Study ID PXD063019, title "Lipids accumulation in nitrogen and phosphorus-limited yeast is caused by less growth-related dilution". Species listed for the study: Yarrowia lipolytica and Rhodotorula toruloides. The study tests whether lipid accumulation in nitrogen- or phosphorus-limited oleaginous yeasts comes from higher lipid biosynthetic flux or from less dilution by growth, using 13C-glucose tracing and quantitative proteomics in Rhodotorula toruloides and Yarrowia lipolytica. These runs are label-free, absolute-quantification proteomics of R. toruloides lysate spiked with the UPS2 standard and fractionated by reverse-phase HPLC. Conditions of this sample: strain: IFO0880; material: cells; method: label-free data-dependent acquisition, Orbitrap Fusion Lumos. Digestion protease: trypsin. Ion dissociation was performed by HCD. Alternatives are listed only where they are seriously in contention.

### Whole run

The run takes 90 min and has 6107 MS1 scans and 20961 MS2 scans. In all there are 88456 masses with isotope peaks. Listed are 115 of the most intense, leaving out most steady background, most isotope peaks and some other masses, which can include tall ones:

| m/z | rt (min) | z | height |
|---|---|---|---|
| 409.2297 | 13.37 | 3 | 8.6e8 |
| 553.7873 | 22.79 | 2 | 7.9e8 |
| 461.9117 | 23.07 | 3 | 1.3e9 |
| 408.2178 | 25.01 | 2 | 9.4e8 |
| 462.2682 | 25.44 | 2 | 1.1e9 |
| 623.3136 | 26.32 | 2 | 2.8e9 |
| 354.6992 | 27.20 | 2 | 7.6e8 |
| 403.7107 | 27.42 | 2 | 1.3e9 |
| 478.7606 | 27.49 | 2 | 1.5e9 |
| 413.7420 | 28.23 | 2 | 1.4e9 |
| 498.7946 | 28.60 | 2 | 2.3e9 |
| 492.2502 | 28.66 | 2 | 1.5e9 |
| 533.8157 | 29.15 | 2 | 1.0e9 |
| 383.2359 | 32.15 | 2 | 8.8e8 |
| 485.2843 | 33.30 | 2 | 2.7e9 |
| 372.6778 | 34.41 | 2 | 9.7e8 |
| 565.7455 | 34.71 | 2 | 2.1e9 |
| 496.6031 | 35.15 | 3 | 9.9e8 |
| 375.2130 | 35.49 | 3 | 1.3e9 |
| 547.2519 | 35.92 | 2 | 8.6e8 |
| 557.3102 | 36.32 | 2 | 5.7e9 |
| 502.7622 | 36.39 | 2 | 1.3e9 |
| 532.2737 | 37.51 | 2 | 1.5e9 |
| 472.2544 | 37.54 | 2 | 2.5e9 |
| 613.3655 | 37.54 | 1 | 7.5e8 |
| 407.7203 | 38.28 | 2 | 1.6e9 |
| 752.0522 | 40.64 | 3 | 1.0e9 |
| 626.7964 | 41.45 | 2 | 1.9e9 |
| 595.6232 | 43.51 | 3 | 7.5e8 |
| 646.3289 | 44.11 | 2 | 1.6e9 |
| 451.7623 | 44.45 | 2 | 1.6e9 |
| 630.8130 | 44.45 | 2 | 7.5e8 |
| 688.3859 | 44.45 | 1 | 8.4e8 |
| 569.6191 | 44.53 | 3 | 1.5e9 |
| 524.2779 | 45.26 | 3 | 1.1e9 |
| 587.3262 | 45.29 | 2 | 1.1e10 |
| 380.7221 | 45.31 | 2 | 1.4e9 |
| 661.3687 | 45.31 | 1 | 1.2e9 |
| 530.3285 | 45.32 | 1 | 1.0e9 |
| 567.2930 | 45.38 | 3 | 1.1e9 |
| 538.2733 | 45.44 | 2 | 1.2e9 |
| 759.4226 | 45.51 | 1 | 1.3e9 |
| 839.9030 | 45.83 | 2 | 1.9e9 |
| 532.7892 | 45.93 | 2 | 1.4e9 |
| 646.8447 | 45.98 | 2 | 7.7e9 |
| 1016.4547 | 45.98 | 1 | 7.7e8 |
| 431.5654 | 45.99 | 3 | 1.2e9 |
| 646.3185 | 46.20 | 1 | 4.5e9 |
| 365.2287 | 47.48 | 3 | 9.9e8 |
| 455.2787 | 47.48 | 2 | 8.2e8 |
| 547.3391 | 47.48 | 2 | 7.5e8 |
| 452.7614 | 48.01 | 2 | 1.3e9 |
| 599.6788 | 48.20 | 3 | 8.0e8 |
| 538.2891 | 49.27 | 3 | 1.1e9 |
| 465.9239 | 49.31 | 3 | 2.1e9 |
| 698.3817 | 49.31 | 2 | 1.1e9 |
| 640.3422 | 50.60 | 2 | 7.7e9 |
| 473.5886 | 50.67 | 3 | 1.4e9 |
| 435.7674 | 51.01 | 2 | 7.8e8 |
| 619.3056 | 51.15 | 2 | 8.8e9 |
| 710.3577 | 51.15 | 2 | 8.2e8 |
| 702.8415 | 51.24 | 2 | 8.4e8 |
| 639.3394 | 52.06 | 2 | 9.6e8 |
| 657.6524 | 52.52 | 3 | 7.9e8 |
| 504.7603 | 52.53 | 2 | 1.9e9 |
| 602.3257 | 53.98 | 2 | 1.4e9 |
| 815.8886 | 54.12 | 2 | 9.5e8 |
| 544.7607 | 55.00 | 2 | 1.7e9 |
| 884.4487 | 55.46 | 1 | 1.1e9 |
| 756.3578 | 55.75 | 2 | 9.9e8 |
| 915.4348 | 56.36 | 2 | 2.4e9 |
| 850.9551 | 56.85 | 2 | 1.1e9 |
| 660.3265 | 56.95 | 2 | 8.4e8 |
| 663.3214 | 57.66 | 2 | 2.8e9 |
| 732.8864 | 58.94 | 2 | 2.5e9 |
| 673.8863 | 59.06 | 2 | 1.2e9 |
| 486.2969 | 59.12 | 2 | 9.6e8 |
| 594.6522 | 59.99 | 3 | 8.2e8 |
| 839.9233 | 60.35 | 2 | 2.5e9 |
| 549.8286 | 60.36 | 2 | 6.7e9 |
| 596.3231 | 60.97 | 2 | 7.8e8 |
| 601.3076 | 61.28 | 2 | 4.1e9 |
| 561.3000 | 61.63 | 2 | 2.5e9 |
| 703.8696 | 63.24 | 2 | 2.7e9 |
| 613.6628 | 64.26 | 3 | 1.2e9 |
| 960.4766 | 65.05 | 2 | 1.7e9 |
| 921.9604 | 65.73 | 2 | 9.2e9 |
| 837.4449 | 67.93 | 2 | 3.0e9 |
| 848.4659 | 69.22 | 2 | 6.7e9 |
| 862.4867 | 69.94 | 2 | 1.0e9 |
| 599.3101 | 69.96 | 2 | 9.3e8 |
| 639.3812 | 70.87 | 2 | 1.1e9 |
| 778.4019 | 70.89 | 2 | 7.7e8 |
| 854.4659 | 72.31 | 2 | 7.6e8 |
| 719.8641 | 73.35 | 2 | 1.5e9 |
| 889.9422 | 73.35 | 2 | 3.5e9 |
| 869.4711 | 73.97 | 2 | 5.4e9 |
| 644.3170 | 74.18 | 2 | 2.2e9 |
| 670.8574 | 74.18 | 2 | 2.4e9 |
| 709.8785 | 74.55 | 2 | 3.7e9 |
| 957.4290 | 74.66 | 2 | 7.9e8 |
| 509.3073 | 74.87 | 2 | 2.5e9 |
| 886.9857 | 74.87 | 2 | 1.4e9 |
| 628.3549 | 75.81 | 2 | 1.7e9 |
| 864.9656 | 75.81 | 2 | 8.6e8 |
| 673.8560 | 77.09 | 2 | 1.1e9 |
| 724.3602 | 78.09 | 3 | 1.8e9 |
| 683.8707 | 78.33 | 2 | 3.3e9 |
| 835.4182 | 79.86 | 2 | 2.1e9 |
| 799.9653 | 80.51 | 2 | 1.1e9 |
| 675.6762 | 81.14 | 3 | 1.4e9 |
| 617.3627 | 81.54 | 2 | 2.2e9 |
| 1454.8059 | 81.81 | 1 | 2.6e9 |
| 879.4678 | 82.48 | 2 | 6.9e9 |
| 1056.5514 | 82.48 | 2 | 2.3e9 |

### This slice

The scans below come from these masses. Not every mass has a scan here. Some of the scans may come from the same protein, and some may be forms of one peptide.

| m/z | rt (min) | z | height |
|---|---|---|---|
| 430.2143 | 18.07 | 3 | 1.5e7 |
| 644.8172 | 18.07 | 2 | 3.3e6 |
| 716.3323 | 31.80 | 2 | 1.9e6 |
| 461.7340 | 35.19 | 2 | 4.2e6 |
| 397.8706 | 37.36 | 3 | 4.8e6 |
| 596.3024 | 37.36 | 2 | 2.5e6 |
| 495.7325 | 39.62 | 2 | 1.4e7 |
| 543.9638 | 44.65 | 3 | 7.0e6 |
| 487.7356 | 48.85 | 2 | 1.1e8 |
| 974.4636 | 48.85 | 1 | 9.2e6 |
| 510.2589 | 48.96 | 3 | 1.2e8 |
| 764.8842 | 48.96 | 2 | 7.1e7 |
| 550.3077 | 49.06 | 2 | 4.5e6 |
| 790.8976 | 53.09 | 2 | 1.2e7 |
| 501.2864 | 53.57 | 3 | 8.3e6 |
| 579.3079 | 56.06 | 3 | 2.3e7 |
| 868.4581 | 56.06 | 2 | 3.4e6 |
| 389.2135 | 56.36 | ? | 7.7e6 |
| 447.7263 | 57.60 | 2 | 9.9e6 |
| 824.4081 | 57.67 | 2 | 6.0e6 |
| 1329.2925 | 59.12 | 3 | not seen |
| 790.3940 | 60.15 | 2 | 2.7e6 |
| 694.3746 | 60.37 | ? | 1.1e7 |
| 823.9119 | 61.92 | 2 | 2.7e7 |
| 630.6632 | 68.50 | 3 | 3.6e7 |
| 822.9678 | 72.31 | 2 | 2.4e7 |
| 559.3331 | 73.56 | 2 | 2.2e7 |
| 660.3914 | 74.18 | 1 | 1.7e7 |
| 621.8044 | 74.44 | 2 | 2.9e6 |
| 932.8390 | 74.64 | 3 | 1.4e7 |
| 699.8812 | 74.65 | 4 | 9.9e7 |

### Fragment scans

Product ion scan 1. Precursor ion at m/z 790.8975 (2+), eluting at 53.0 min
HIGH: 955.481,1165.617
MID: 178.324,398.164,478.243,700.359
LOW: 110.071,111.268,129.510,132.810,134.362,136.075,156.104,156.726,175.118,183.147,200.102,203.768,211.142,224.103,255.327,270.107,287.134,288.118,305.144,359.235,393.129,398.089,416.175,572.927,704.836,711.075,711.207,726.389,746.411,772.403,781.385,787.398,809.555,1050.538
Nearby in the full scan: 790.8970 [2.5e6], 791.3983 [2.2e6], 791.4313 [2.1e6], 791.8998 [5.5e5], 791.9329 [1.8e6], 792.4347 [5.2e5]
Fragment annotation:
| m/z | ion |
|---|---|
| 175.118 | y1 |
| 183.147 | int PL-CO |
| 200.102 | int AQ |
| 211.142 | int PL |
| 270.107 | b3-H2O |
| 287.134 | int SAQ |
| 288.118 | b3 |
| 359.235 | y3 |
| 398.164 | b4-H2O |
| 416.175 | b4 |
| 478.243 | y9 2+ |
| 700.359 | y6 |
| 787.398 | y7 |
| 955.481 | y9 |
| 1165.617 | y11 |
Peptide candidates:
#1 ESAQPLPASPEDLAR (99%)
From: MINDY deubiquitinase domain-containing protein (AAT19DRAFT_11558, A0A2S9ZVX2)

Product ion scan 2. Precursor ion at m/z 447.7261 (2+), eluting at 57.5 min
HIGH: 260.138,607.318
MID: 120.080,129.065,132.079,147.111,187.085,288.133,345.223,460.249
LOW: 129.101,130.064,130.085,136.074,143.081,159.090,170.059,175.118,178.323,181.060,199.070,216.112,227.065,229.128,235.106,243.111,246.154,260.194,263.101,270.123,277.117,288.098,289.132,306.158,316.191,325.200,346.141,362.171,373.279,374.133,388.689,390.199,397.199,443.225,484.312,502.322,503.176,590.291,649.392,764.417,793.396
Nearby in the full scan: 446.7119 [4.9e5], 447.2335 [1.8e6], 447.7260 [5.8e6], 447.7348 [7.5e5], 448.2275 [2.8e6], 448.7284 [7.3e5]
Fragment annotation:
| m/z | ion |
|---|---|
| 120.080 | imm F |
| 159.090 | imm W |
| 175.118 | y1 |
| 229.128 | y2-NH3 |
| 235.106 | int FD-CO |
| 246.154 | y2 |
| 260.138 | a2 |
| 263.101 | int FD |
| 270.123 | b2-H2O |
| 288.133 | b2 |
| 345.223 | y3 |
| 362.171 | int FDV |
| 388.689 | y6-NH3 2+ |
| 397.199 | y6 2+ |
| 443.225 | y4-NH3 |
| 460.249 | y4 |
| 590.291 | y5-NH3 |
| 607.318 | y5 |
| 793.396 | y6 |
Peptide candidates:
#1 TWFDVAR (99%)
From: U3 small nucleolar RNA-associated protein 4 (FGENESH: predicted gene_1.695, A0A0K3C5A3)

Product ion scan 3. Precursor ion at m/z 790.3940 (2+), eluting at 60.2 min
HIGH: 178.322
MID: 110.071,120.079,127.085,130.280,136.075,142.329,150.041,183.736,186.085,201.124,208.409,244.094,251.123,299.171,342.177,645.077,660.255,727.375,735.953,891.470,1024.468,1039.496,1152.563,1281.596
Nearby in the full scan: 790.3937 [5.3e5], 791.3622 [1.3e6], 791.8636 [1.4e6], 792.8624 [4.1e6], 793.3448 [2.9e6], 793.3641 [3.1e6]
Fragment annotation:
| m/z | ion |
|---|---|
| 120.079 | imm F |
| 299.171 | b4 |
| 1039.496 | y9 |
| 1152.563 | y10 |
| 1281.596 | y11 |
Peptide candidates:
#1 GAAVELKTEEEGSFL (60%)
From: a variant or close relative of Retrograde transporter (AAT19DRAFT_15239, A0A2T0A6M7), if the peptide is right

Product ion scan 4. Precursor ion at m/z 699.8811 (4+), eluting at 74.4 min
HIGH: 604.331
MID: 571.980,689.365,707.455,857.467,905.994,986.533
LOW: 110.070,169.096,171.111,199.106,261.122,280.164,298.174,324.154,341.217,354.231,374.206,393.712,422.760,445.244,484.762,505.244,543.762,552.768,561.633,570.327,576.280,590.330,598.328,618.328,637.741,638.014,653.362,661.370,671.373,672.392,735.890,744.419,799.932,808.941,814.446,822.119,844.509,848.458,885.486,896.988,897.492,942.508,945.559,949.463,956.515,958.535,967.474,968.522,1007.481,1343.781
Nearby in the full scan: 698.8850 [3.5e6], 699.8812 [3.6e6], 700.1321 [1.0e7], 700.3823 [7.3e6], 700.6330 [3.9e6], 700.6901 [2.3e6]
Fragment annotation:
| m/z | ion |
|---|---|
| 110.070 | imm H |
| 169.096 | b2 |
| 171.111 | y3 2+ |
| 199.106 | int TP |
| 261.122 | int PY |
| 280.164 | int PVT-H2O |
| 298.174 | int PVT |
| 324.154 | int PPE |
| 341.217 | y3 |
| 354.231 | y6 2+ |
| 374.206 | int PYL |
| 422.760 | y7 2+ |
| 505.244 | int PFPY |
| 570.327 | int PYLPV |
| 571.980 | y16 3+ |
| 576.280 | b5 |
| 604.331 | y17 3+ |
| 618.328 | int PFPYL |
| 638.014 | y18 3+ |
| 661.370 | a6 |
| 671.373 | int PYLPVT |
| 672.392 | y12 2+ |
| 689.365 | b6 |
| 707.455 | y6 |
| 744.419 | y14 2+ |
| 799.932 | y15-H2O 2+ |
| 808.941 | y15 2+ |
| 844.509 | y7 |
| 848.458 | y16-H2O 2+ |
| 857.467 | y16 2+ |
| 885.486 | b8 |
| 896.988 | y17-H2O 2+ |
| 897.492 | y17-H2O 2+ 13C |
| 905.994 | y17 2+ |
| 945.559 | y8 |
| 956.515 | y18 2+ |
| 958.535 | a9 |
| 968.522 | b9-H2O |
| 986.533 | b9 |
| 1343.781 | y12 |
Peptide candidates:
#1 APFPYLPVTPPEGSPSTLTHPLRPPK (99%)
From: FGENESH: predicted gene_15.204 protein (FGENESH: predicted gene_15.204, A0A0K3CQS8)

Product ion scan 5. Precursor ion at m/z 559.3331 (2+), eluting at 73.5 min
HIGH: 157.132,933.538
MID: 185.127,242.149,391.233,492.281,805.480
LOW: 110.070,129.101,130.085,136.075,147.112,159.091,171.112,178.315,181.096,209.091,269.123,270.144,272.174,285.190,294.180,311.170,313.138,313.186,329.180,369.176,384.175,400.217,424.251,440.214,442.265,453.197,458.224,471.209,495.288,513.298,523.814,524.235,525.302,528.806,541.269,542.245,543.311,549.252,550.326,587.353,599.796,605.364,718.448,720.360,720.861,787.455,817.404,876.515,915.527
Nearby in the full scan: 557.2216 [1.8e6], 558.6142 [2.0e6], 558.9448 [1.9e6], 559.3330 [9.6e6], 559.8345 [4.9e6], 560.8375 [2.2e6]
Fragment annotation:
| m/z | ion |
|---|---|
| 129.101 | y1-H2O |
| 130.085 | y1-NH3 |
| 147.112 | y1 |
| 157.132 | a2 |
| 171.112 | int IG |
| 185.127 | b2 |
| 242.149 | b3 |
| 285.190 | a4 |
| 294.180 | y2 |
| 313.186 | b4 |
| 329.180 | int IGAS |
| 391.233 | y3 |
| 400.217 | b5 |
| 492.281 | y4 |
| 495.288 | b6-H2O |
| 513.298 | b6 |
| 523.814 | y10 2+ |
| 550.326 | precursor-H2O 2+ |
| 587.353 | y5-H2O |
| 605.364 | y5 |
| 718.448 | y6 |
| 805.480 | y7 |
| 876.515 | y8 |
| 915.527 | y9-H2O |
| 933.538 | y9 |
Peptide candidates:
#1 AIGASLLTPFK (99%)
From: DEAD/DEAH box helicase domain protein (AAT19DRAFT_9539, A0A2T0A2I0)

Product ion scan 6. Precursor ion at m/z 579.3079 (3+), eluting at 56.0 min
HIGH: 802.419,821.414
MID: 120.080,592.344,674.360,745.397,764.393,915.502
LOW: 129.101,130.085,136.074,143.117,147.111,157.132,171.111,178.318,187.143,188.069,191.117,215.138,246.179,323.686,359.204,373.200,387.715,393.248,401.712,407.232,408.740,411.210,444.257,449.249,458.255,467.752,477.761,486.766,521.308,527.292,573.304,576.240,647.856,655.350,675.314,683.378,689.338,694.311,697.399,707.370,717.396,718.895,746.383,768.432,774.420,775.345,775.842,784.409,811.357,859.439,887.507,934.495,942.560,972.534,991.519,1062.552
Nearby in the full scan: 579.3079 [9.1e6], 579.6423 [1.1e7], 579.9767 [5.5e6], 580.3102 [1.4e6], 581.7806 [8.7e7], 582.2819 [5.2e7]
Fragment annotation:
| m/z | ion |
|---|---|
| 120.080 | imm F |
| 129.101 | y1-H2O |
| 130.085 | y1-NH3 |
| 143.117 | int GL-CO |
| 147.111 | y1 |
| 171.111 | int GL |
| 191.117 | b3-NH3 2+ |
| 246.179 | y2 |
| 373.200 | b6 2+ |
| 393.248 | y3 |
| 401.712 | b7 2+ |
| 411.210 | y8 2+ |
| 449.249 | b8-H2O 2+ |
| 458.255 | b8 2+ |
| 467.752 | y9 2+ |
| 477.761 | b9-H2O 2+ |
| 486.766 | b9 2+ |
| 521.308 | y4 |
| 527.292 | b4 |
| 573.304 | precursor-H2O 3+ |
| 592.344 | y5 |
| 674.360 | b5 |
| 707.370 | y6 |
| 745.397 | b6 |
| 746.383 | y7-H2O |
| 764.393 | y7 |
| 774.420 | a7 |
| 784.409 | b7-H2O |
| 802.419 | b7 |
| 821.414 | y8 |
| 887.507 | a8 |
| 915.502 | b8 |
| 934.495 | y9 |
| 991.519 | y10 |
| 1062.552 | y11 |
Peptide candidates:
#1 LRQEFAGLGGDAQFVK (99%)
From: DEAD/DEAH box helicase domain protein (AAT19DRAFT_9539, A0A2T0A2I0)

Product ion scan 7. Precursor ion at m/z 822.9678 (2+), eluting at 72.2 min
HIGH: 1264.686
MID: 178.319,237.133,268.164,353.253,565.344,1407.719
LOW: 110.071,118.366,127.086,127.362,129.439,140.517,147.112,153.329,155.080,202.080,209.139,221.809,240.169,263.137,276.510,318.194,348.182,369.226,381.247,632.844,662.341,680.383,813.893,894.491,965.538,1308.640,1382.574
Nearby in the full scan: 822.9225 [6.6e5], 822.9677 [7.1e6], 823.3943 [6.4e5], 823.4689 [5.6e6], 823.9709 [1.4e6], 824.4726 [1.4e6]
Fragment annotation:
| m/z | ion |
|---|---|
| 127.086 | a2 |
| 155.080 | b2 |
| 240.169 | a3 |
| 268.164 | b3 |
| 353.253 | a4 |
| 369.226 | y3 |
| 381.247 | b4 |
| 565.344 | y5 |
| 632.844 | y12 2+ |
| 894.491 | y8 |
| 965.538 | y9 |
| 1264.686 | y12 |
Peptide candidates:
#1 GPLIPTTATLDPVPPR (99%)
From: DEAD/DEAH box helicase domain protein (AAT19DRAFT_9539, A0A2T0A2I0)

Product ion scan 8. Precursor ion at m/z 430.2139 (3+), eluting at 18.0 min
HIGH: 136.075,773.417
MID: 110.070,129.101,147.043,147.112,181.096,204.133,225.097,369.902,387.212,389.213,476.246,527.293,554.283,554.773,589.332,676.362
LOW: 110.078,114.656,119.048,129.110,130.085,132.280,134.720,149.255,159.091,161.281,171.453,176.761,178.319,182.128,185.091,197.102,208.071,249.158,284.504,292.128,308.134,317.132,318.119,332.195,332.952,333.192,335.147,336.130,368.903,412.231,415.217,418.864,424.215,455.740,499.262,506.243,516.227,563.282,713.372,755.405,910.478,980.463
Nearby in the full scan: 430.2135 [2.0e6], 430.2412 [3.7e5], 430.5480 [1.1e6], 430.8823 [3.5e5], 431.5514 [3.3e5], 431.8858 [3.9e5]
Fragment annotation:
| m/z | ion |
|---|---|
| 110.070 | imm H |
| 129.101 | y1-H2O |
| 130.085 | y1-NH3 |
| 136.075 | imm Y |
| 147.112 | y1 |
| 185.091 | int PS |
| 197.102 | int SH-CO |
| 204.133 | y2 |
| 225.097 | int SH |
| 292.128 | b2 |
| 332.195 | y4 |
| 387.212 | y9 2+ |
| 389.213 | y5 |
| 424.215 | precursor-H2O 3+ |
| 455.740 | y10 2+ |
| 476.246 | y6 |
| 499.262 | y11 2+ |
| 516.227 | b4 |
| 554.283 | y12-H2O 2+ |
| 554.773 | y12-NH3 2+ |
| 563.282 | y12 2+ |
| 589.332 | y7 |
| 676.362 | y8 |
| 755.405 | y9-H2O |
| 773.417 | y9 |
| 910.478 | y10 |
| 980.463 | y11-NH3 |
Peptide candidates:
#1 YQSHPSLSGGAGK (99%)
From: RHTO0S06e02124g1_1 (RHTO0S_06e02124g, A0A061AV67)

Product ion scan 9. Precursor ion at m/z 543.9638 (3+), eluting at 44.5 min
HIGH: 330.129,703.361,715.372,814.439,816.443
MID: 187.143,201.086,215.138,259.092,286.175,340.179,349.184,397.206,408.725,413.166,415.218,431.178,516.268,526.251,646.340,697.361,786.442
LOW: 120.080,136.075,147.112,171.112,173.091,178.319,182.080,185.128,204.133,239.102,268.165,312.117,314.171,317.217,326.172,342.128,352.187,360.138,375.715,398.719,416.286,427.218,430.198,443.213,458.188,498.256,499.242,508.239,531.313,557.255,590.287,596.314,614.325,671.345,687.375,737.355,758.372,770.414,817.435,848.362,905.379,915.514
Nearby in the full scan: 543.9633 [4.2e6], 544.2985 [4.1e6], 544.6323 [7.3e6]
Fragment annotation:
| m/z | ion |
|---|---|
| 147.112 | y1 |
| 171.112 | int LG |
| 317.217 | y3 |
| 330.129 | int DDV |
| 349.184 | b7-H2O 2+ |
| 352.187 | y7 2+ |
| 398.719 | b8-H2O 2+ |
| 408.725 | y8 2+ |
| 416.286 | y4 |
| 531.313 | y5 |
| 596.314 | b6-H2O |
| 614.325 | b6 |
| 646.340 | y6 |
| 687.375 | a7 |
| 697.361 | b7-H2O |
| 703.361 | y7 |
| 715.372 | b7 |
| 786.442 | a8 |
| 814.439 | b8 |
| 816.443 | y8 |
| 915.514 | y9 |
Peptide candidates:
#1 ARVEGTTVLGDDVAVK (99%)
From: mannose-1-phosphate guanylyltransferase (FGENESH: predicted gene_6.417, A0A061AYE4)

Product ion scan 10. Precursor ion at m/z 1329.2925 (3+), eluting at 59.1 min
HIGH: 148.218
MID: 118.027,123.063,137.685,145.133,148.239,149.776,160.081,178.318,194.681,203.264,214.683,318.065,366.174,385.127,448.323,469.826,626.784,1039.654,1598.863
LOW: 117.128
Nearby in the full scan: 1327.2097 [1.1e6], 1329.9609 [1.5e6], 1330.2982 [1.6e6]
Fragment annotation: nothing assigned
Peptide candidates: no reliable match

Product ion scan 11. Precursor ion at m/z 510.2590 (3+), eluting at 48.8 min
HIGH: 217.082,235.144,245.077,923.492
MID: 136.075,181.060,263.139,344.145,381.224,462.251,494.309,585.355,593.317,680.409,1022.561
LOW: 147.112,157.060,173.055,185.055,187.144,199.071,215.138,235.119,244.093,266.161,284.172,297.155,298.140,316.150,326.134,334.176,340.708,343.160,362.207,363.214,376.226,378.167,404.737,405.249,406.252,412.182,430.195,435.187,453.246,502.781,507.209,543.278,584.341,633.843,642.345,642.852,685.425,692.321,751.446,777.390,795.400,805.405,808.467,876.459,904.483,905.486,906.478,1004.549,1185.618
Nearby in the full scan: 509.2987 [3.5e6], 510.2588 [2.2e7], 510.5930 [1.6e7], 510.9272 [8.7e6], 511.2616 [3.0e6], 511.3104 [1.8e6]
Fragment annotation:
| m/z | ion |
|---|---|
| 136.075 | imm Y |
| 147.112 | y1 |
| 173.055 | int N[+0.9840]G |
| 217.082 | a2 |
| 235.119 | int PH |
| 235.144 | int VY-CO |
| 244.093 | int N[+0.9840]GA |
| 245.077 | b2 |
| 263.139 | int VY |
| 266.161 | y2-H2O |
| 284.172 | y2 |
| 316.150 | a3 |
| 326.134 | b3-H2O |
| 340.708 | y6 2+ |
| 343.160 | int VN[+0.9840]GA |
| 344.145 | b3 |
| 362.207 | int VYV |
| 363.214 | y3-H2O |
| 376.226 | y7 2+ |
| 378.167 | int YVN[+0.9840] |
| 381.224 | y3 |
| 404.737 | y8 2+ |
| 435.187 | int YVN[+0.9840]G |
| 453.246 | y9-H2O 2+ |
| 462.251 | y9 2+ |
| 494.309 | y4 |
| 502.781 | y10-H2O 2+ |
| 507.209 | b4 |
| 593.317 | y11 2+ |
| 633.843 | y12-H2O 2+ |
| 642.852 | y12 2+ |
| 680.409 | y6 |
| 751.446 | y7 |
| 808.467 | y8 |
| 905.486 | y9-H2O |
| 923.492 | y9 |
| 1004.549 | y10-H2O |
| 1022.561 | y10 |
| 1185.618 | y11 |
Peptide candidates:
#1 DEVYVN[+0.9840]GASVLPHK (99%)
From: mannose-1-phosphate guanylyltransferase (FGENESH: predicted gene_6.417, A0A061AYE4)

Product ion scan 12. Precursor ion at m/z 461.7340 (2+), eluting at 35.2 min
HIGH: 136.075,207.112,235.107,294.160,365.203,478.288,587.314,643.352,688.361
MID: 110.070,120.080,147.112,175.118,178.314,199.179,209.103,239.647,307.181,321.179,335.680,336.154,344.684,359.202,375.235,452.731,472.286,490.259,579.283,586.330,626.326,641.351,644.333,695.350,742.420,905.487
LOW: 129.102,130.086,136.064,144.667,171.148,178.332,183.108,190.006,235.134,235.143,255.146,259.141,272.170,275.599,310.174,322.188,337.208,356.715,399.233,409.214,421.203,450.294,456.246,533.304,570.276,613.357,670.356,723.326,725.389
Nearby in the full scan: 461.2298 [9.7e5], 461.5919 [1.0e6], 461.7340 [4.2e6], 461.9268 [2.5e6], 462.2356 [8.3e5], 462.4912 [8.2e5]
Fragment annotation:
| m/z | ion |
|---|---|
| 120.080 | imm F |
| 175.118 | y1 |
| 207.112 | a2 |
| 235.107 | b2 |
| 259.141 | y2-NH3 |
| 294.160 | y5 2+ |
| 335.680 | y6-H2O 2+ |
| 336.154 | b3 |
| 344.684 | y6 2+ |
| 375.235 | y3 |
| 409.214 | y7-H2O 2+ |
| 452.731 | precursor-H2O 2+ |
| 490.259 | y4 |
| 587.314 | y5 |
| 670.356 | y6-H2O |
| 688.361 | y6 |
Peptide candidates:
#1 SFTPDVTR (98%)
From: Uncharacterized protein (AAT19DRAFT_15062, A0A2T0A9R8)

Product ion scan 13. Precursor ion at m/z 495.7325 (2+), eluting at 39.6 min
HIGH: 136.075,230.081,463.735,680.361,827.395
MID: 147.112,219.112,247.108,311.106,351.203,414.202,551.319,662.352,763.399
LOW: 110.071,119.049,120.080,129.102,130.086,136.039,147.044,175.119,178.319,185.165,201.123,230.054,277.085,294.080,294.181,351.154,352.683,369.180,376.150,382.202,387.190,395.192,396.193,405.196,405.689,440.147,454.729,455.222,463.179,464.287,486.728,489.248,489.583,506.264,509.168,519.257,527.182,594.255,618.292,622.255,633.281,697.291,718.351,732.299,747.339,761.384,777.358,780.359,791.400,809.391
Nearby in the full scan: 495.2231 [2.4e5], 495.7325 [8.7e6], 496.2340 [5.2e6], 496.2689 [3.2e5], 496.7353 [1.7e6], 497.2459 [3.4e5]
Fragment annotation:
| m/z | ion |
|---|---|
| 120.080 | imm F |
| 129.102 | y1-H2O |
| 130.086 | y1-NH3 |
| 136.075 | imm Y |
| 147.112 | y1 |
| 201.123 | int SI |
| 247.108 | b2-CH4SO |
| 277.085 | int M[+15.9949]E |
| 294.181 | y2 |
| 311.106 | b2 |
| 351.203 | y3 |
| 376.150 | b3-CH4SO |
| 382.202 | y7-CH4SO 2+ |
| 387.190 | int ESIG |
| 405.196 | y7-H2O 2+ |
| 405.689 | y7-NH3 2+ |
| 414.202 | y7 2+ |
| 440.147 | b3 |
| 463.179 | b4-CH4SO |
| 463.735 | precursor-CH4SO 2+ |
| 464.287 | y4 |
| 486.728 | precursor-H2O 2+ |
| 509.168 | b4-H2O |
| 527.182 | b4 |
| 551.319 | y5 |
| 622.255 | b5-H2O |
| 662.352 | y6-H2O |
| 680.361 | y6 |
| 697.291 | b6 |
| 763.399 | y7-CH4SO |
| 780.359 | b7-CH4SO |
| 809.391 | y7-H2O |
| 827.395 | y7 |
Peptide candidates:
#1 YM[+15.9949]ESIGFK (99%)
From: FGENESH: predicted gene_15.204 protein (FGENESH: predicted gene_15.204, A0A0K3CQS8)

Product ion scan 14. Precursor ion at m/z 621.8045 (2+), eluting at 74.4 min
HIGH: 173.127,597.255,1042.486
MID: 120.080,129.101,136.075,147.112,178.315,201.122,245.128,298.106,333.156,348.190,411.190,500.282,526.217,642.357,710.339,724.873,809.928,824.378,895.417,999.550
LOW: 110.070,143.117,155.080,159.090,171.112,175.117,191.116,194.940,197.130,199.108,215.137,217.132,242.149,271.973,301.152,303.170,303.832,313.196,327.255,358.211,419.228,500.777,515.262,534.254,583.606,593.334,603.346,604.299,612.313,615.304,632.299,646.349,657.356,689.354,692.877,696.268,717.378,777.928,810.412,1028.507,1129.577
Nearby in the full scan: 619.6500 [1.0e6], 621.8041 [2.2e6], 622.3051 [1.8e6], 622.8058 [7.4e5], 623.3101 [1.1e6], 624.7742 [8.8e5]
Fragment annotation:
| m/z | ion |
|---|---|
| 120.080 | imm F |
| 129.101 | y1-H2O |
| 147.112 | y1 |
| 173.127 | a2 |
| 201.122 | b2 |
| 298.106 | y2 |
| 333.156 | int FAN |
| 348.190 | b3 |
| 411.190 | y3 |
| 419.228 | b4 |
| 515.262 | b5-H2O |
| 526.217 | y4 |
| 597.255 | y5 |
| 646.349 | b6 |
| 710.339 | y6 |
| 824.378 | y7 |
| 895.417 | y8 |
| 1042.486 | y9 |
Peptide candidates:
#1 SIFANIADIC[+47.9847]K (80%)
#2 SIFANIADLC[+47.9847]K (10%)
From: RHTO0S06e02124g1_1 (RHTO0S_06e02124g, A0A061AV67)

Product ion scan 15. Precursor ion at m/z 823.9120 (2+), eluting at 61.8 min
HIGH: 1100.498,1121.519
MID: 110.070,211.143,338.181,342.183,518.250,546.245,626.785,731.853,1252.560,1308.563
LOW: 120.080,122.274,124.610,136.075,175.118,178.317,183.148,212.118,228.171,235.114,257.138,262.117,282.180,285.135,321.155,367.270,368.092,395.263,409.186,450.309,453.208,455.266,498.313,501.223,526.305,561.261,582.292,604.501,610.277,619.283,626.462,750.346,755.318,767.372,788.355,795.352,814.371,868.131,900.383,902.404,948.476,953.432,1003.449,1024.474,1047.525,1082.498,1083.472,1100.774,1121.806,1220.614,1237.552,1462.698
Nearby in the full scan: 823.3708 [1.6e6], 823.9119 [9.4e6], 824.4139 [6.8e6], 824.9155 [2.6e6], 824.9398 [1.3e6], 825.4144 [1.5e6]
Fragment annotation:
| m/z | ion |
|---|---|
| 136.075 | imm Y |
| 175.118 | y1 |
| 282.180 | b3 |
| 342.183 | int PIM |
| 367.270 | a4 |
| 395.263 | b4 |
| 453.208 | y3 |
| 498.313 | a5 |
| 526.305 | b5 |
| 561.261 | y10 2+ |
| 626.785 | y11 2+ |
| 731.853 | y13 2+ |
| 767.372 | y14 2+ |
| 795.352 | y6 |
| 953.432 | y8 |
| 1024.474 | y9 |
| 1121.519 | y10 |
| 1252.560 | y11 |
| 1462.698 | y13 |
Peptide candidates:
#1 LAPIMPAGTVQDYDR (45%)
#2 LAPLMPAGTVQDYDR (45%)
#3 LAPIMPAGTVQDDYR (5%)
From: FGENESH: predicted gene_15.204 protein (FGENESH: predicted gene_15.204, A0A0K3CQS8)

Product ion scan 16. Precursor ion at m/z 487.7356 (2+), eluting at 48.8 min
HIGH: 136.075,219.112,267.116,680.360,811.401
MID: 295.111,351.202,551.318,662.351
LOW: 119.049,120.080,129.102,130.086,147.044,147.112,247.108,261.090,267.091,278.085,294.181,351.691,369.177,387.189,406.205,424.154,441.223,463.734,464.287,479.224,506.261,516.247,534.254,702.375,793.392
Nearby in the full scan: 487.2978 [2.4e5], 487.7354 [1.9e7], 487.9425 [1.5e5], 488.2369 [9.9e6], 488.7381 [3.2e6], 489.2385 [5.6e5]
Compared with scan 13, this peptide measures about 15.99 Da lighter. Shared peaks include that scan's y1, y2, y3, y4, y5 and y6. Moved by the same mass, divided by the ion's charge: that scan's b2 to 295.111, b3 to 424.154, y7 to 811.401, y7 2+ to 406.205.
Fragment annotation:
| m/z | ion |
|---|---|
| 120.080 | imm F |
| 129.102 | y1-H2O |
| 130.086 | y1-NH3 |
| 136.075 | imm Y |
| 147.112 | y1 |
| 261.090 | int ME |
| 267.116 | a2 |
| 294.181 | y2 |
| 295.111 | b2 |
| 351.202 | y3 |
| 387.189 | int ESIG |
| 406.205 | y7 2+ |
| 424.154 | b3 |
| 464.287 | y4 |
| 479.224 | precursor-NH3 2+ |
| 551.318 | y5 |
| 662.351 | y6-H2O |
| 680.360 | y6 |
| 793.392 | y7-H2O |
| 811.401 | y7 |
Peptide candidates:
#1 YMESIGFK (99%)
From: FGENESH: predicted gene_15.204 protein (FGENESH: predicted gene_15.204, A0A0K3CQS8)

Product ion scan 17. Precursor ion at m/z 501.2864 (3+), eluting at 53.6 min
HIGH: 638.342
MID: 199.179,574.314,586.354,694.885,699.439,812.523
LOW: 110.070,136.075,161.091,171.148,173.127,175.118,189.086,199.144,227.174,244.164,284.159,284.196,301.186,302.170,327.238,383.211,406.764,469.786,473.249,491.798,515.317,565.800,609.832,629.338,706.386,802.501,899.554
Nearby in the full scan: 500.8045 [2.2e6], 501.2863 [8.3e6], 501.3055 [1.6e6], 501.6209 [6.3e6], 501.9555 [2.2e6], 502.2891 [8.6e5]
Fragment annotation:
| m/z | ion |
|---|---|
| 175.118 | y1 |
| 199.179 | a2 |
| 227.174 | b2 |
| 284.196 | b3 |
| 565.800 | y10-NH3 2+ |
| 574.314 | y10 2+ |
| 609.832 | y11 2+ |
| 629.338 | y12-H2O 2+ |
| 638.342 | y12 2+ |
| 694.885 | y13 2+ |
| 706.386 | y6 |
Peptide candidates:
#1 ILGAPSTRPSFLSR (90%)
From: DEAD/DEAH box helicase domain protein (AAT19DRAFT_9539, A0A2T0A2I0)
Probable second peptide in the scan: TSIIATIGPK (2+, m/z 500.80): b2 189.086, y2 244.164, y3 301.186, b3 302.170, y5 515.317, y6 586.354, y7 699.439, y8 812.523, y9 899.554

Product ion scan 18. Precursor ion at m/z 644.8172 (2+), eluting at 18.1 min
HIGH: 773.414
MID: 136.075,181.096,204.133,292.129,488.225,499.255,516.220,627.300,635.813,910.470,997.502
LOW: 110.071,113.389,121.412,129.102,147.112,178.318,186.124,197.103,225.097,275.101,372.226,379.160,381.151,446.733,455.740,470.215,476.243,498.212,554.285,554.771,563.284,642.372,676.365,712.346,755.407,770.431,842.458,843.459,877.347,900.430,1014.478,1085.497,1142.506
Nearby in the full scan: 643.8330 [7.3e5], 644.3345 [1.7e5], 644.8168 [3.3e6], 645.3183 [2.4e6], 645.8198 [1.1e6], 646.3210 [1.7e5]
The same neutral mass as scan 8, in a different charge state and at about the same time. Recurring here: that scan's y2, y6, y8, y9, y10, y10 2+, y11 2+ and y12 2+.
Fragment annotation:
| m/z | ion |
|---|---|
| 110.071 | imm H |
| 129.102 | y1-H2O |
| 136.075 | imm Y |
| 147.112 | y1 |
| 186.124 | y2-H2O |
| 197.103 | int SH-CO |
| 204.133 | y2 |
| 225.097 | int SH |
| 275.101 | b2-NH3 |
| 292.129 | b2 |
| 379.160 | b3 |
| 446.733 | y10-H2O 2+ |
| 455.740 | y10 2+ |
| 470.215 | b9-H2O 2+ |
| 476.243 | y6 |
| 488.225 | a4 |
| 498.212 | b4-H2O |
| 499.255 | y11 2+ |
| 516.220 | b4 |
| 554.285 | y12-H2O 2+ |
| 554.771 | y12-NH3 2+ |
| 563.284 | y12 2+ |
| 635.813 | precursor-H2O 2+ |
| 676.365 | y8 |
| 755.407 | y9-H2O |
| 773.414 | y9 |
| 910.470 | y10 |
| 997.502 | y11 |
| 1085.497 | b11 |
Peptide candidates:
#1 YQSHPSLSGGAGK (99%)
From: RHTO0S06e02124g1_1 (RHTO0S_06e02124g, A0A061AV67)

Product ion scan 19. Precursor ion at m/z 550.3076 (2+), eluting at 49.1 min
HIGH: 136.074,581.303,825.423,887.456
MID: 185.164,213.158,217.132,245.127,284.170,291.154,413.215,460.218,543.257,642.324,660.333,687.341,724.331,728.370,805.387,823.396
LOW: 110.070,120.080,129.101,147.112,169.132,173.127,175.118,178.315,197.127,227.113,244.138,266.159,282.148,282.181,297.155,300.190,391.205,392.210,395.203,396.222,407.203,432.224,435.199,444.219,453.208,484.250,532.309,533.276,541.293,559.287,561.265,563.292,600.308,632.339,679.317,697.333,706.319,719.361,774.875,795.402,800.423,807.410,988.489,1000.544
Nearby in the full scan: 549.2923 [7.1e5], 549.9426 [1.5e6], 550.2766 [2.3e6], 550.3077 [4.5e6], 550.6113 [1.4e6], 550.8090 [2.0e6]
Fragment annotation:
| m/z | ion |
|---|---|
| 175.118 | y1 |
| 185.164 | a2 |
| 213.158 | b2 |
| 282.181 | b3-H2O |
| 300.190 | b3 |
| 444.219 | y4 |
| 600.308 | y6 |
| 687.341 | y7 |
| 800.423 | y8 |
| 887.456 | y9 |
| 1000.544 | y10 |
Peptide candidates:
#1 VLSISGVGPDR (99%)
From: Uncharacterized protein (Rt10032_c10g4286, A0A511KIR7)

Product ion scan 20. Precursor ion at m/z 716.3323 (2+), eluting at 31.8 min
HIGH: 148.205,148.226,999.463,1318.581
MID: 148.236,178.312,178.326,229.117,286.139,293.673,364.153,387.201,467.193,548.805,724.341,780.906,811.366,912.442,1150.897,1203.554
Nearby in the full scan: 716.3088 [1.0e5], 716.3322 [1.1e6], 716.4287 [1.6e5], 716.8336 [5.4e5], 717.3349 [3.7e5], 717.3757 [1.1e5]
Fragment annotation:
| m/z | ion |
|---|---|
| 229.117 | b2 |
| 286.139 | b3 |
| 724.341 | y8 |
| 811.366 | y9 |
| 912.442 | y10 |
| 999.463 | y11 |
| 1203.554 | y13 |
| 1318.581 | y14 |
Peptide candidates:
#1 IDGFSTSTSSSASGK (99%)
From: MINDY deubiquitinase domain-containing protein (AAT19DRAFT_11558, A0A2S9ZVX2)

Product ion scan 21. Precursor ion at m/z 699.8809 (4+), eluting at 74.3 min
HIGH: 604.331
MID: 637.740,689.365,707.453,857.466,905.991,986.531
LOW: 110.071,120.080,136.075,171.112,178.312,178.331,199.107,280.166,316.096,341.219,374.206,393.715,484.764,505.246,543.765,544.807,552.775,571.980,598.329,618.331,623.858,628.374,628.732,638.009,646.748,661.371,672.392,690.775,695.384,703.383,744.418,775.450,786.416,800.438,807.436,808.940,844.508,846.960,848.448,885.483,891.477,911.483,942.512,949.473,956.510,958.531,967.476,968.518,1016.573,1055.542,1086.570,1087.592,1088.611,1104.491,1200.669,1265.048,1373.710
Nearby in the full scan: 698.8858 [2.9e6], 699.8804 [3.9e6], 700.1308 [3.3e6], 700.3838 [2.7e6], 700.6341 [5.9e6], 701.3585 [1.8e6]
The same precursor as scan 4 and at about the same time. The peaks in common include that scan's y14 2+, y15 2+, y16 2+, y16 3+, y17 2+, y17 3+, y18 2+ and y18 3+.
Fragment annotation:
| m/z | ion |
|---|---|
| 110.071 | imm H |
| 120.080 | imm F |
| 136.075 | imm Y |
| 171.112 | y3 2+ |
| 199.107 | int TP |
| 341.219 | y3 |
| 374.206 | int PYL |
| 505.246 | int PFPY |
| 571.980 | y16 3+ |
| 604.331 | y17 3+ |
| 618.331 | int PFPYL |
| 623.858 | y11 2+ |
| 638.009 | y18 3+ |
| 661.371 | a6 |
| 672.392 | y12 2+ |
| 689.365 | b6 |
| 695.384 | precursor-H2O 4+ |
| 703.383 | y20 3+ |
| 707.453 | y6 |
| 744.418 | y14 2+ |
| 786.416 | b7 |
| 808.940 | y15 2+ |
| 844.508 | y7 |
| 857.466 | y16 2+ |
| 885.483 | b8 |
| 905.991 | y17 2+ |
| 956.510 | y18 2+ |
| 958.531 | a9 |
| 968.518 | b9-H2O |
| 986.531 | b9 |
Peptide candidates:
#1 APFPYLPVTPPEGSPSTLTHPLRPPK (90%)
From: FGENESH: predicted gene_15.204 protein (FGENESH: predicted gene_15.204, A0A0K3CQS8)

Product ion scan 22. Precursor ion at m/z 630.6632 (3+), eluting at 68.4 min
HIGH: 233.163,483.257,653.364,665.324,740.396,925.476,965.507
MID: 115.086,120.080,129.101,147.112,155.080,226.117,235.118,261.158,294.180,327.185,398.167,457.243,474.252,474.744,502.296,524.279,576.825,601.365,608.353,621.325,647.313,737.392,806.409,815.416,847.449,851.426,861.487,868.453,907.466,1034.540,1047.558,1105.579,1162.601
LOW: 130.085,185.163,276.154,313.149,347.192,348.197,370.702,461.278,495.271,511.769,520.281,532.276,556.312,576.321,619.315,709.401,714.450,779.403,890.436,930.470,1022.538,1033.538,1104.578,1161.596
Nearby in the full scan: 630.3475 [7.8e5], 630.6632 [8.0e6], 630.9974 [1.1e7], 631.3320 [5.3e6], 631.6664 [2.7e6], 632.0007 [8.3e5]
Fragment annotation:
| m/z | ion |
|---|---|
| 120.080 | imm F |
| 129.101 | y1-H2O |
| 130.085 | y1-NH3 |
| 147.112 | y1 |
| 226.117 | int PQ |
| 233.163 | a2 |
| 235.118 | int PH |
| 261.158 | b2 |
| 294.180 | y2 |
| 313.149 | int PQS |
| 327.185 | y5 2+ |
| 370.702 | y6 2+ |
| 457.243 | y3 |
| 474.252 | y8-H2O 2+ |
| 474.744 | y8-NH3 2+ |
| 483.257 | y8 2+ |
| 495.271 | b4 |
| 511.769 | b9 2+ |
| 556.312 | y4 |
| 608.353 | b5 |
| 619.315 | b11 2+ |
| 653.364 | y5 |
| 665.324 | int PHLTTD |
| 709.401 | b6 |
| 740.396 | y6 |
| 806.409 | y14-H2O 2+ |
| 815.416 | y14 2+ |
| 851.426 | y7-NH3 |
| 868.453 | y7 |
| 907.466 | b8-H2O |
| 925.476 | b8 |
| 965.507 | y8 |
| 1022.538 | b9 |
Peptide candidates:
#1 FLPHLTTDPQSPVYFK (99%)
From: FGENESH: predicted gene_15.204 protein (FGENESH: predicted gene_15.204, A0A0K3CQS8)
Probable second peptide in the scan: VANTHTLPPDQLVDLVR (3+, m/z 630.01): y4 502.296, y5 601.365, y6 714.450, b7 737.392

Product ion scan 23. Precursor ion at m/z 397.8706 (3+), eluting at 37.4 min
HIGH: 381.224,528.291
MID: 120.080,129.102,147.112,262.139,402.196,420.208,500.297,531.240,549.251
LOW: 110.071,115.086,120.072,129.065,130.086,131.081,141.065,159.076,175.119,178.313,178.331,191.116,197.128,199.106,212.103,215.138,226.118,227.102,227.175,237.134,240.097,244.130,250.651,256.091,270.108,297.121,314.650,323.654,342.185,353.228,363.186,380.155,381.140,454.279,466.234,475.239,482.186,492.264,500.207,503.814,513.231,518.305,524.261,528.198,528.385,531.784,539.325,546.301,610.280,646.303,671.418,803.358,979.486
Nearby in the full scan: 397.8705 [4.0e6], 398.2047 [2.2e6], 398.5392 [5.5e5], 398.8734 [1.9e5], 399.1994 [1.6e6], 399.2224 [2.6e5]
Fragment annotation:
| m/z | ion |
|---|---|
| 120.080 | imm F |
| 129.102 | y1-H2O |
| 130.086 | y1-NH3 |
| 131.081 | int GT-CO |
| 141.065 | int GT-H2O |
| 147.112 | y1 |
| 159.076 | int GT |
| 191.116 | b3-H2O 2+ |
| 199.106 | int PE-CO |
| 215.138 | a2 |
| 227.102 | int PE |
| 244.130 | y2-H2O |
| 262.139 | y2 |
| 314.650 | y6-H2O 2+ |
| 323.654 | y6 2+ |
| 363.186 | y3 |
| 381.224 | b3-H2O |
| 402.196 | y4-H2O |
| 420.208 | y4 |
| 466.234 | y8-H2O 2+ |
| 475.239 | y8 2+ |
| 518.305 | a4 |
| 528.291 | b4-H2O |
| 531.240 | y5-H2O |
| 531.784 | y9 2+ |
| 546.301 | b4 |
| 549.251 | y5 |
| 646.303 | y6 |
Peptide candidates:
#1 ELRFPEGTDK (99%)
From: RHTO0S01e07624g1_1 (RHTO0S_01e07624g, A0A061AF94)

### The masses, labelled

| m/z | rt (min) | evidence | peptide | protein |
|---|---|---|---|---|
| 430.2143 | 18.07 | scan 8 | YQSHPSLSGGAGK | RHTO0S06e02124g1_1 (A0A061AV67) |
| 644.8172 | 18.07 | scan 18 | YQSHPSLSGGAGK | RHTO0S06e02124g1_1 (A0A061AV67) |
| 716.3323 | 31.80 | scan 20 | IDGFSTSTSSSASGK | MINDY deubiquitinase domain-containing protein (A0A2S9ZVX2) |
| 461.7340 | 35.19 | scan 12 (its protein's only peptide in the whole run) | SFTPDVTR | Uncharacterized protein (A0A2T0A9R8) (rests on one peptide) |
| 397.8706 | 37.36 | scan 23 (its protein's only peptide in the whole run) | ELRFPEGTDK | RHTO0S01e07624g1_1 (A0A061AF94) (rests on one peptide) |
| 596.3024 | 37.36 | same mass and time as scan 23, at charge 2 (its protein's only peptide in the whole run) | ELRFPEGTDK | RHTO0S01e07624g1_1 (A0A061AF94) (rests on one peptide) |
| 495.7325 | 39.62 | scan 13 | YM[+15.9949]ESIGFK | FGENESH: predicted gene_15.204 protein (A0A0K3CQS8) |
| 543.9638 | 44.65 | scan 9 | ARVEGTTVLGDDVAVK | mannose-1-phosphate guanylyltransferase (A0A061AYE4) |
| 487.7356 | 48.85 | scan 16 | YMESIGFK | FGENESH: predicted gene_15.204 protein (A0A0K3CQS8) |
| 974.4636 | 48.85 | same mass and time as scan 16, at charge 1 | YMESIGFK | FGENESH: predicted gene_15.204 protein (A0A0K3CQS8) |
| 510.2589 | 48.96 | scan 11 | DEVYVN[+0.9840]GASVLPHK | mannose-1-phosphate guanylyltransferase (A0A061AYE4) |
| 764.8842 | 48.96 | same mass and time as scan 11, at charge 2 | DEVYVN[+0.9840]GASVLPHK | mannose-1-phosphate guanylyltransferase (A0A061AYE4) |
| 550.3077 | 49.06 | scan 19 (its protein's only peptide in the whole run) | VLSISGVGPDR | Uncharacterized protein (A0A511KIR7) (rests on one peptide) |
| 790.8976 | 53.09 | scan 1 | ESAQPLPASPEDLAR | MINDY deubiquitinase domain-containing protein (A0A2S9ZVX2) |
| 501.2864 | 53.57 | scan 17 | ILGAPSTRPSFLSR | DEAD/DEAH box helicase domain protein (A0A2T0A2I0) |
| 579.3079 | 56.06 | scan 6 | LRQEFAGLGGDAQFVK | DEAD/DEAH box helicase domain protein (A0A2T0A2I0) |
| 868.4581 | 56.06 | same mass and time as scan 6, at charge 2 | LRQEFAGLGGDAQFVK | DEAD/DEAH box helicase domain protein (A0A2T0A2I0) |
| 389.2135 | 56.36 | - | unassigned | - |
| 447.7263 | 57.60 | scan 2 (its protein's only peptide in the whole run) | TWFDVAR | U3 small nucleolar RNA-associated protein 4 (A0A0K3C5A3) (rests on one peptide) |
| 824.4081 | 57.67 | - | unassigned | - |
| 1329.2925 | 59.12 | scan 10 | unassigned | - |
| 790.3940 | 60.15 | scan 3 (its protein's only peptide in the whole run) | GAAVELKTEEEGSFL (uncertain) | a variant or close relative of Retrograde transporter (A0A2T0A6M7), if the peptide is right (rests on one peptide) |
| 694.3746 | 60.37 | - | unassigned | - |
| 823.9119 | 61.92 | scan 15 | LAPIMPAGTVQDYDR (I or L uncertain) | FGENESH: predicted gene_15.204 protein (A0A0K3CQS8) |
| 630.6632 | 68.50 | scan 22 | FLPHLTTDPQSPVYFK | FGENESH: predicted gene_15.204 protein (A0A0K3CQS8) |
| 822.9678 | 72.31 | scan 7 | GPLIPTTATLDPVPPR | DEAD/DEAH box helicase domain protein (A0A2T0A2I0) |
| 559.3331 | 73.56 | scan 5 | AIGASLLTPFK | DEAD/DEAH box helicase domain protein (A0A2T0A2I0) |
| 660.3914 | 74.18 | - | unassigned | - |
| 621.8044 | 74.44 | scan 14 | SIFANIADIC[+47.9847]K (I or L uncertain) | RHTO0S06e02124g1_1 (A0A061AV67) |
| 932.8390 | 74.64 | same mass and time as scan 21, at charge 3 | APFPYLPVTPPEGSPSTLTHPLRPPK | FGENESH: predicted gene_15.204 protein (A0A0K3CQS8) |
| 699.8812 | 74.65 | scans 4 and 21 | APFPYLPVTPPEGSPSTLTHPLRPPK | FGENESH: predicted gene_15.204 protein (A0A0K3CQS8) |

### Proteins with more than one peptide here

- Scans 1 and 20: 2 peptides of MINDY deubiquitinase domain-containing protein (AAT19DRAFT_11558, A0A2S9ZVX2). These scans cover residues 142-156 and 313-327 of its 640 residues.
- Scans 4, 13, 15, 16, 21 and 22: 4 peptides of FGENESH: predicted gene_15.204 protein (FGENESH: predicted gene_15.204, A0A0K3CQS8). These scans cover residues 152-177, 188-203, 288-302 and 354-361 of its 389 residues.
- Scans 5, 6, 7 and 17: 4 peptides of DEAD/DEAH box helicase domain protein (AAT19DRAFT_9539, A0A2T0A2I0). These scans cover residues 62-77, 173-186, 427-442 and 515-525 of its 616 residues.
- Scans 8, 14 and 18: 2 peptides of RHTO0S06e02124g1_1 (RHTO0S_06e02124g, A0A061AV67). These scans cover residues 231-243 and 261-271 of its 375 residues.
- Scans 9 and 11: 2 peptides of mannose-1-phosphate guanylyltransferase (FGENESH: predicted gene_6.417, A0A061AYE4). These scans cover residues 326-355 of its 368 residues.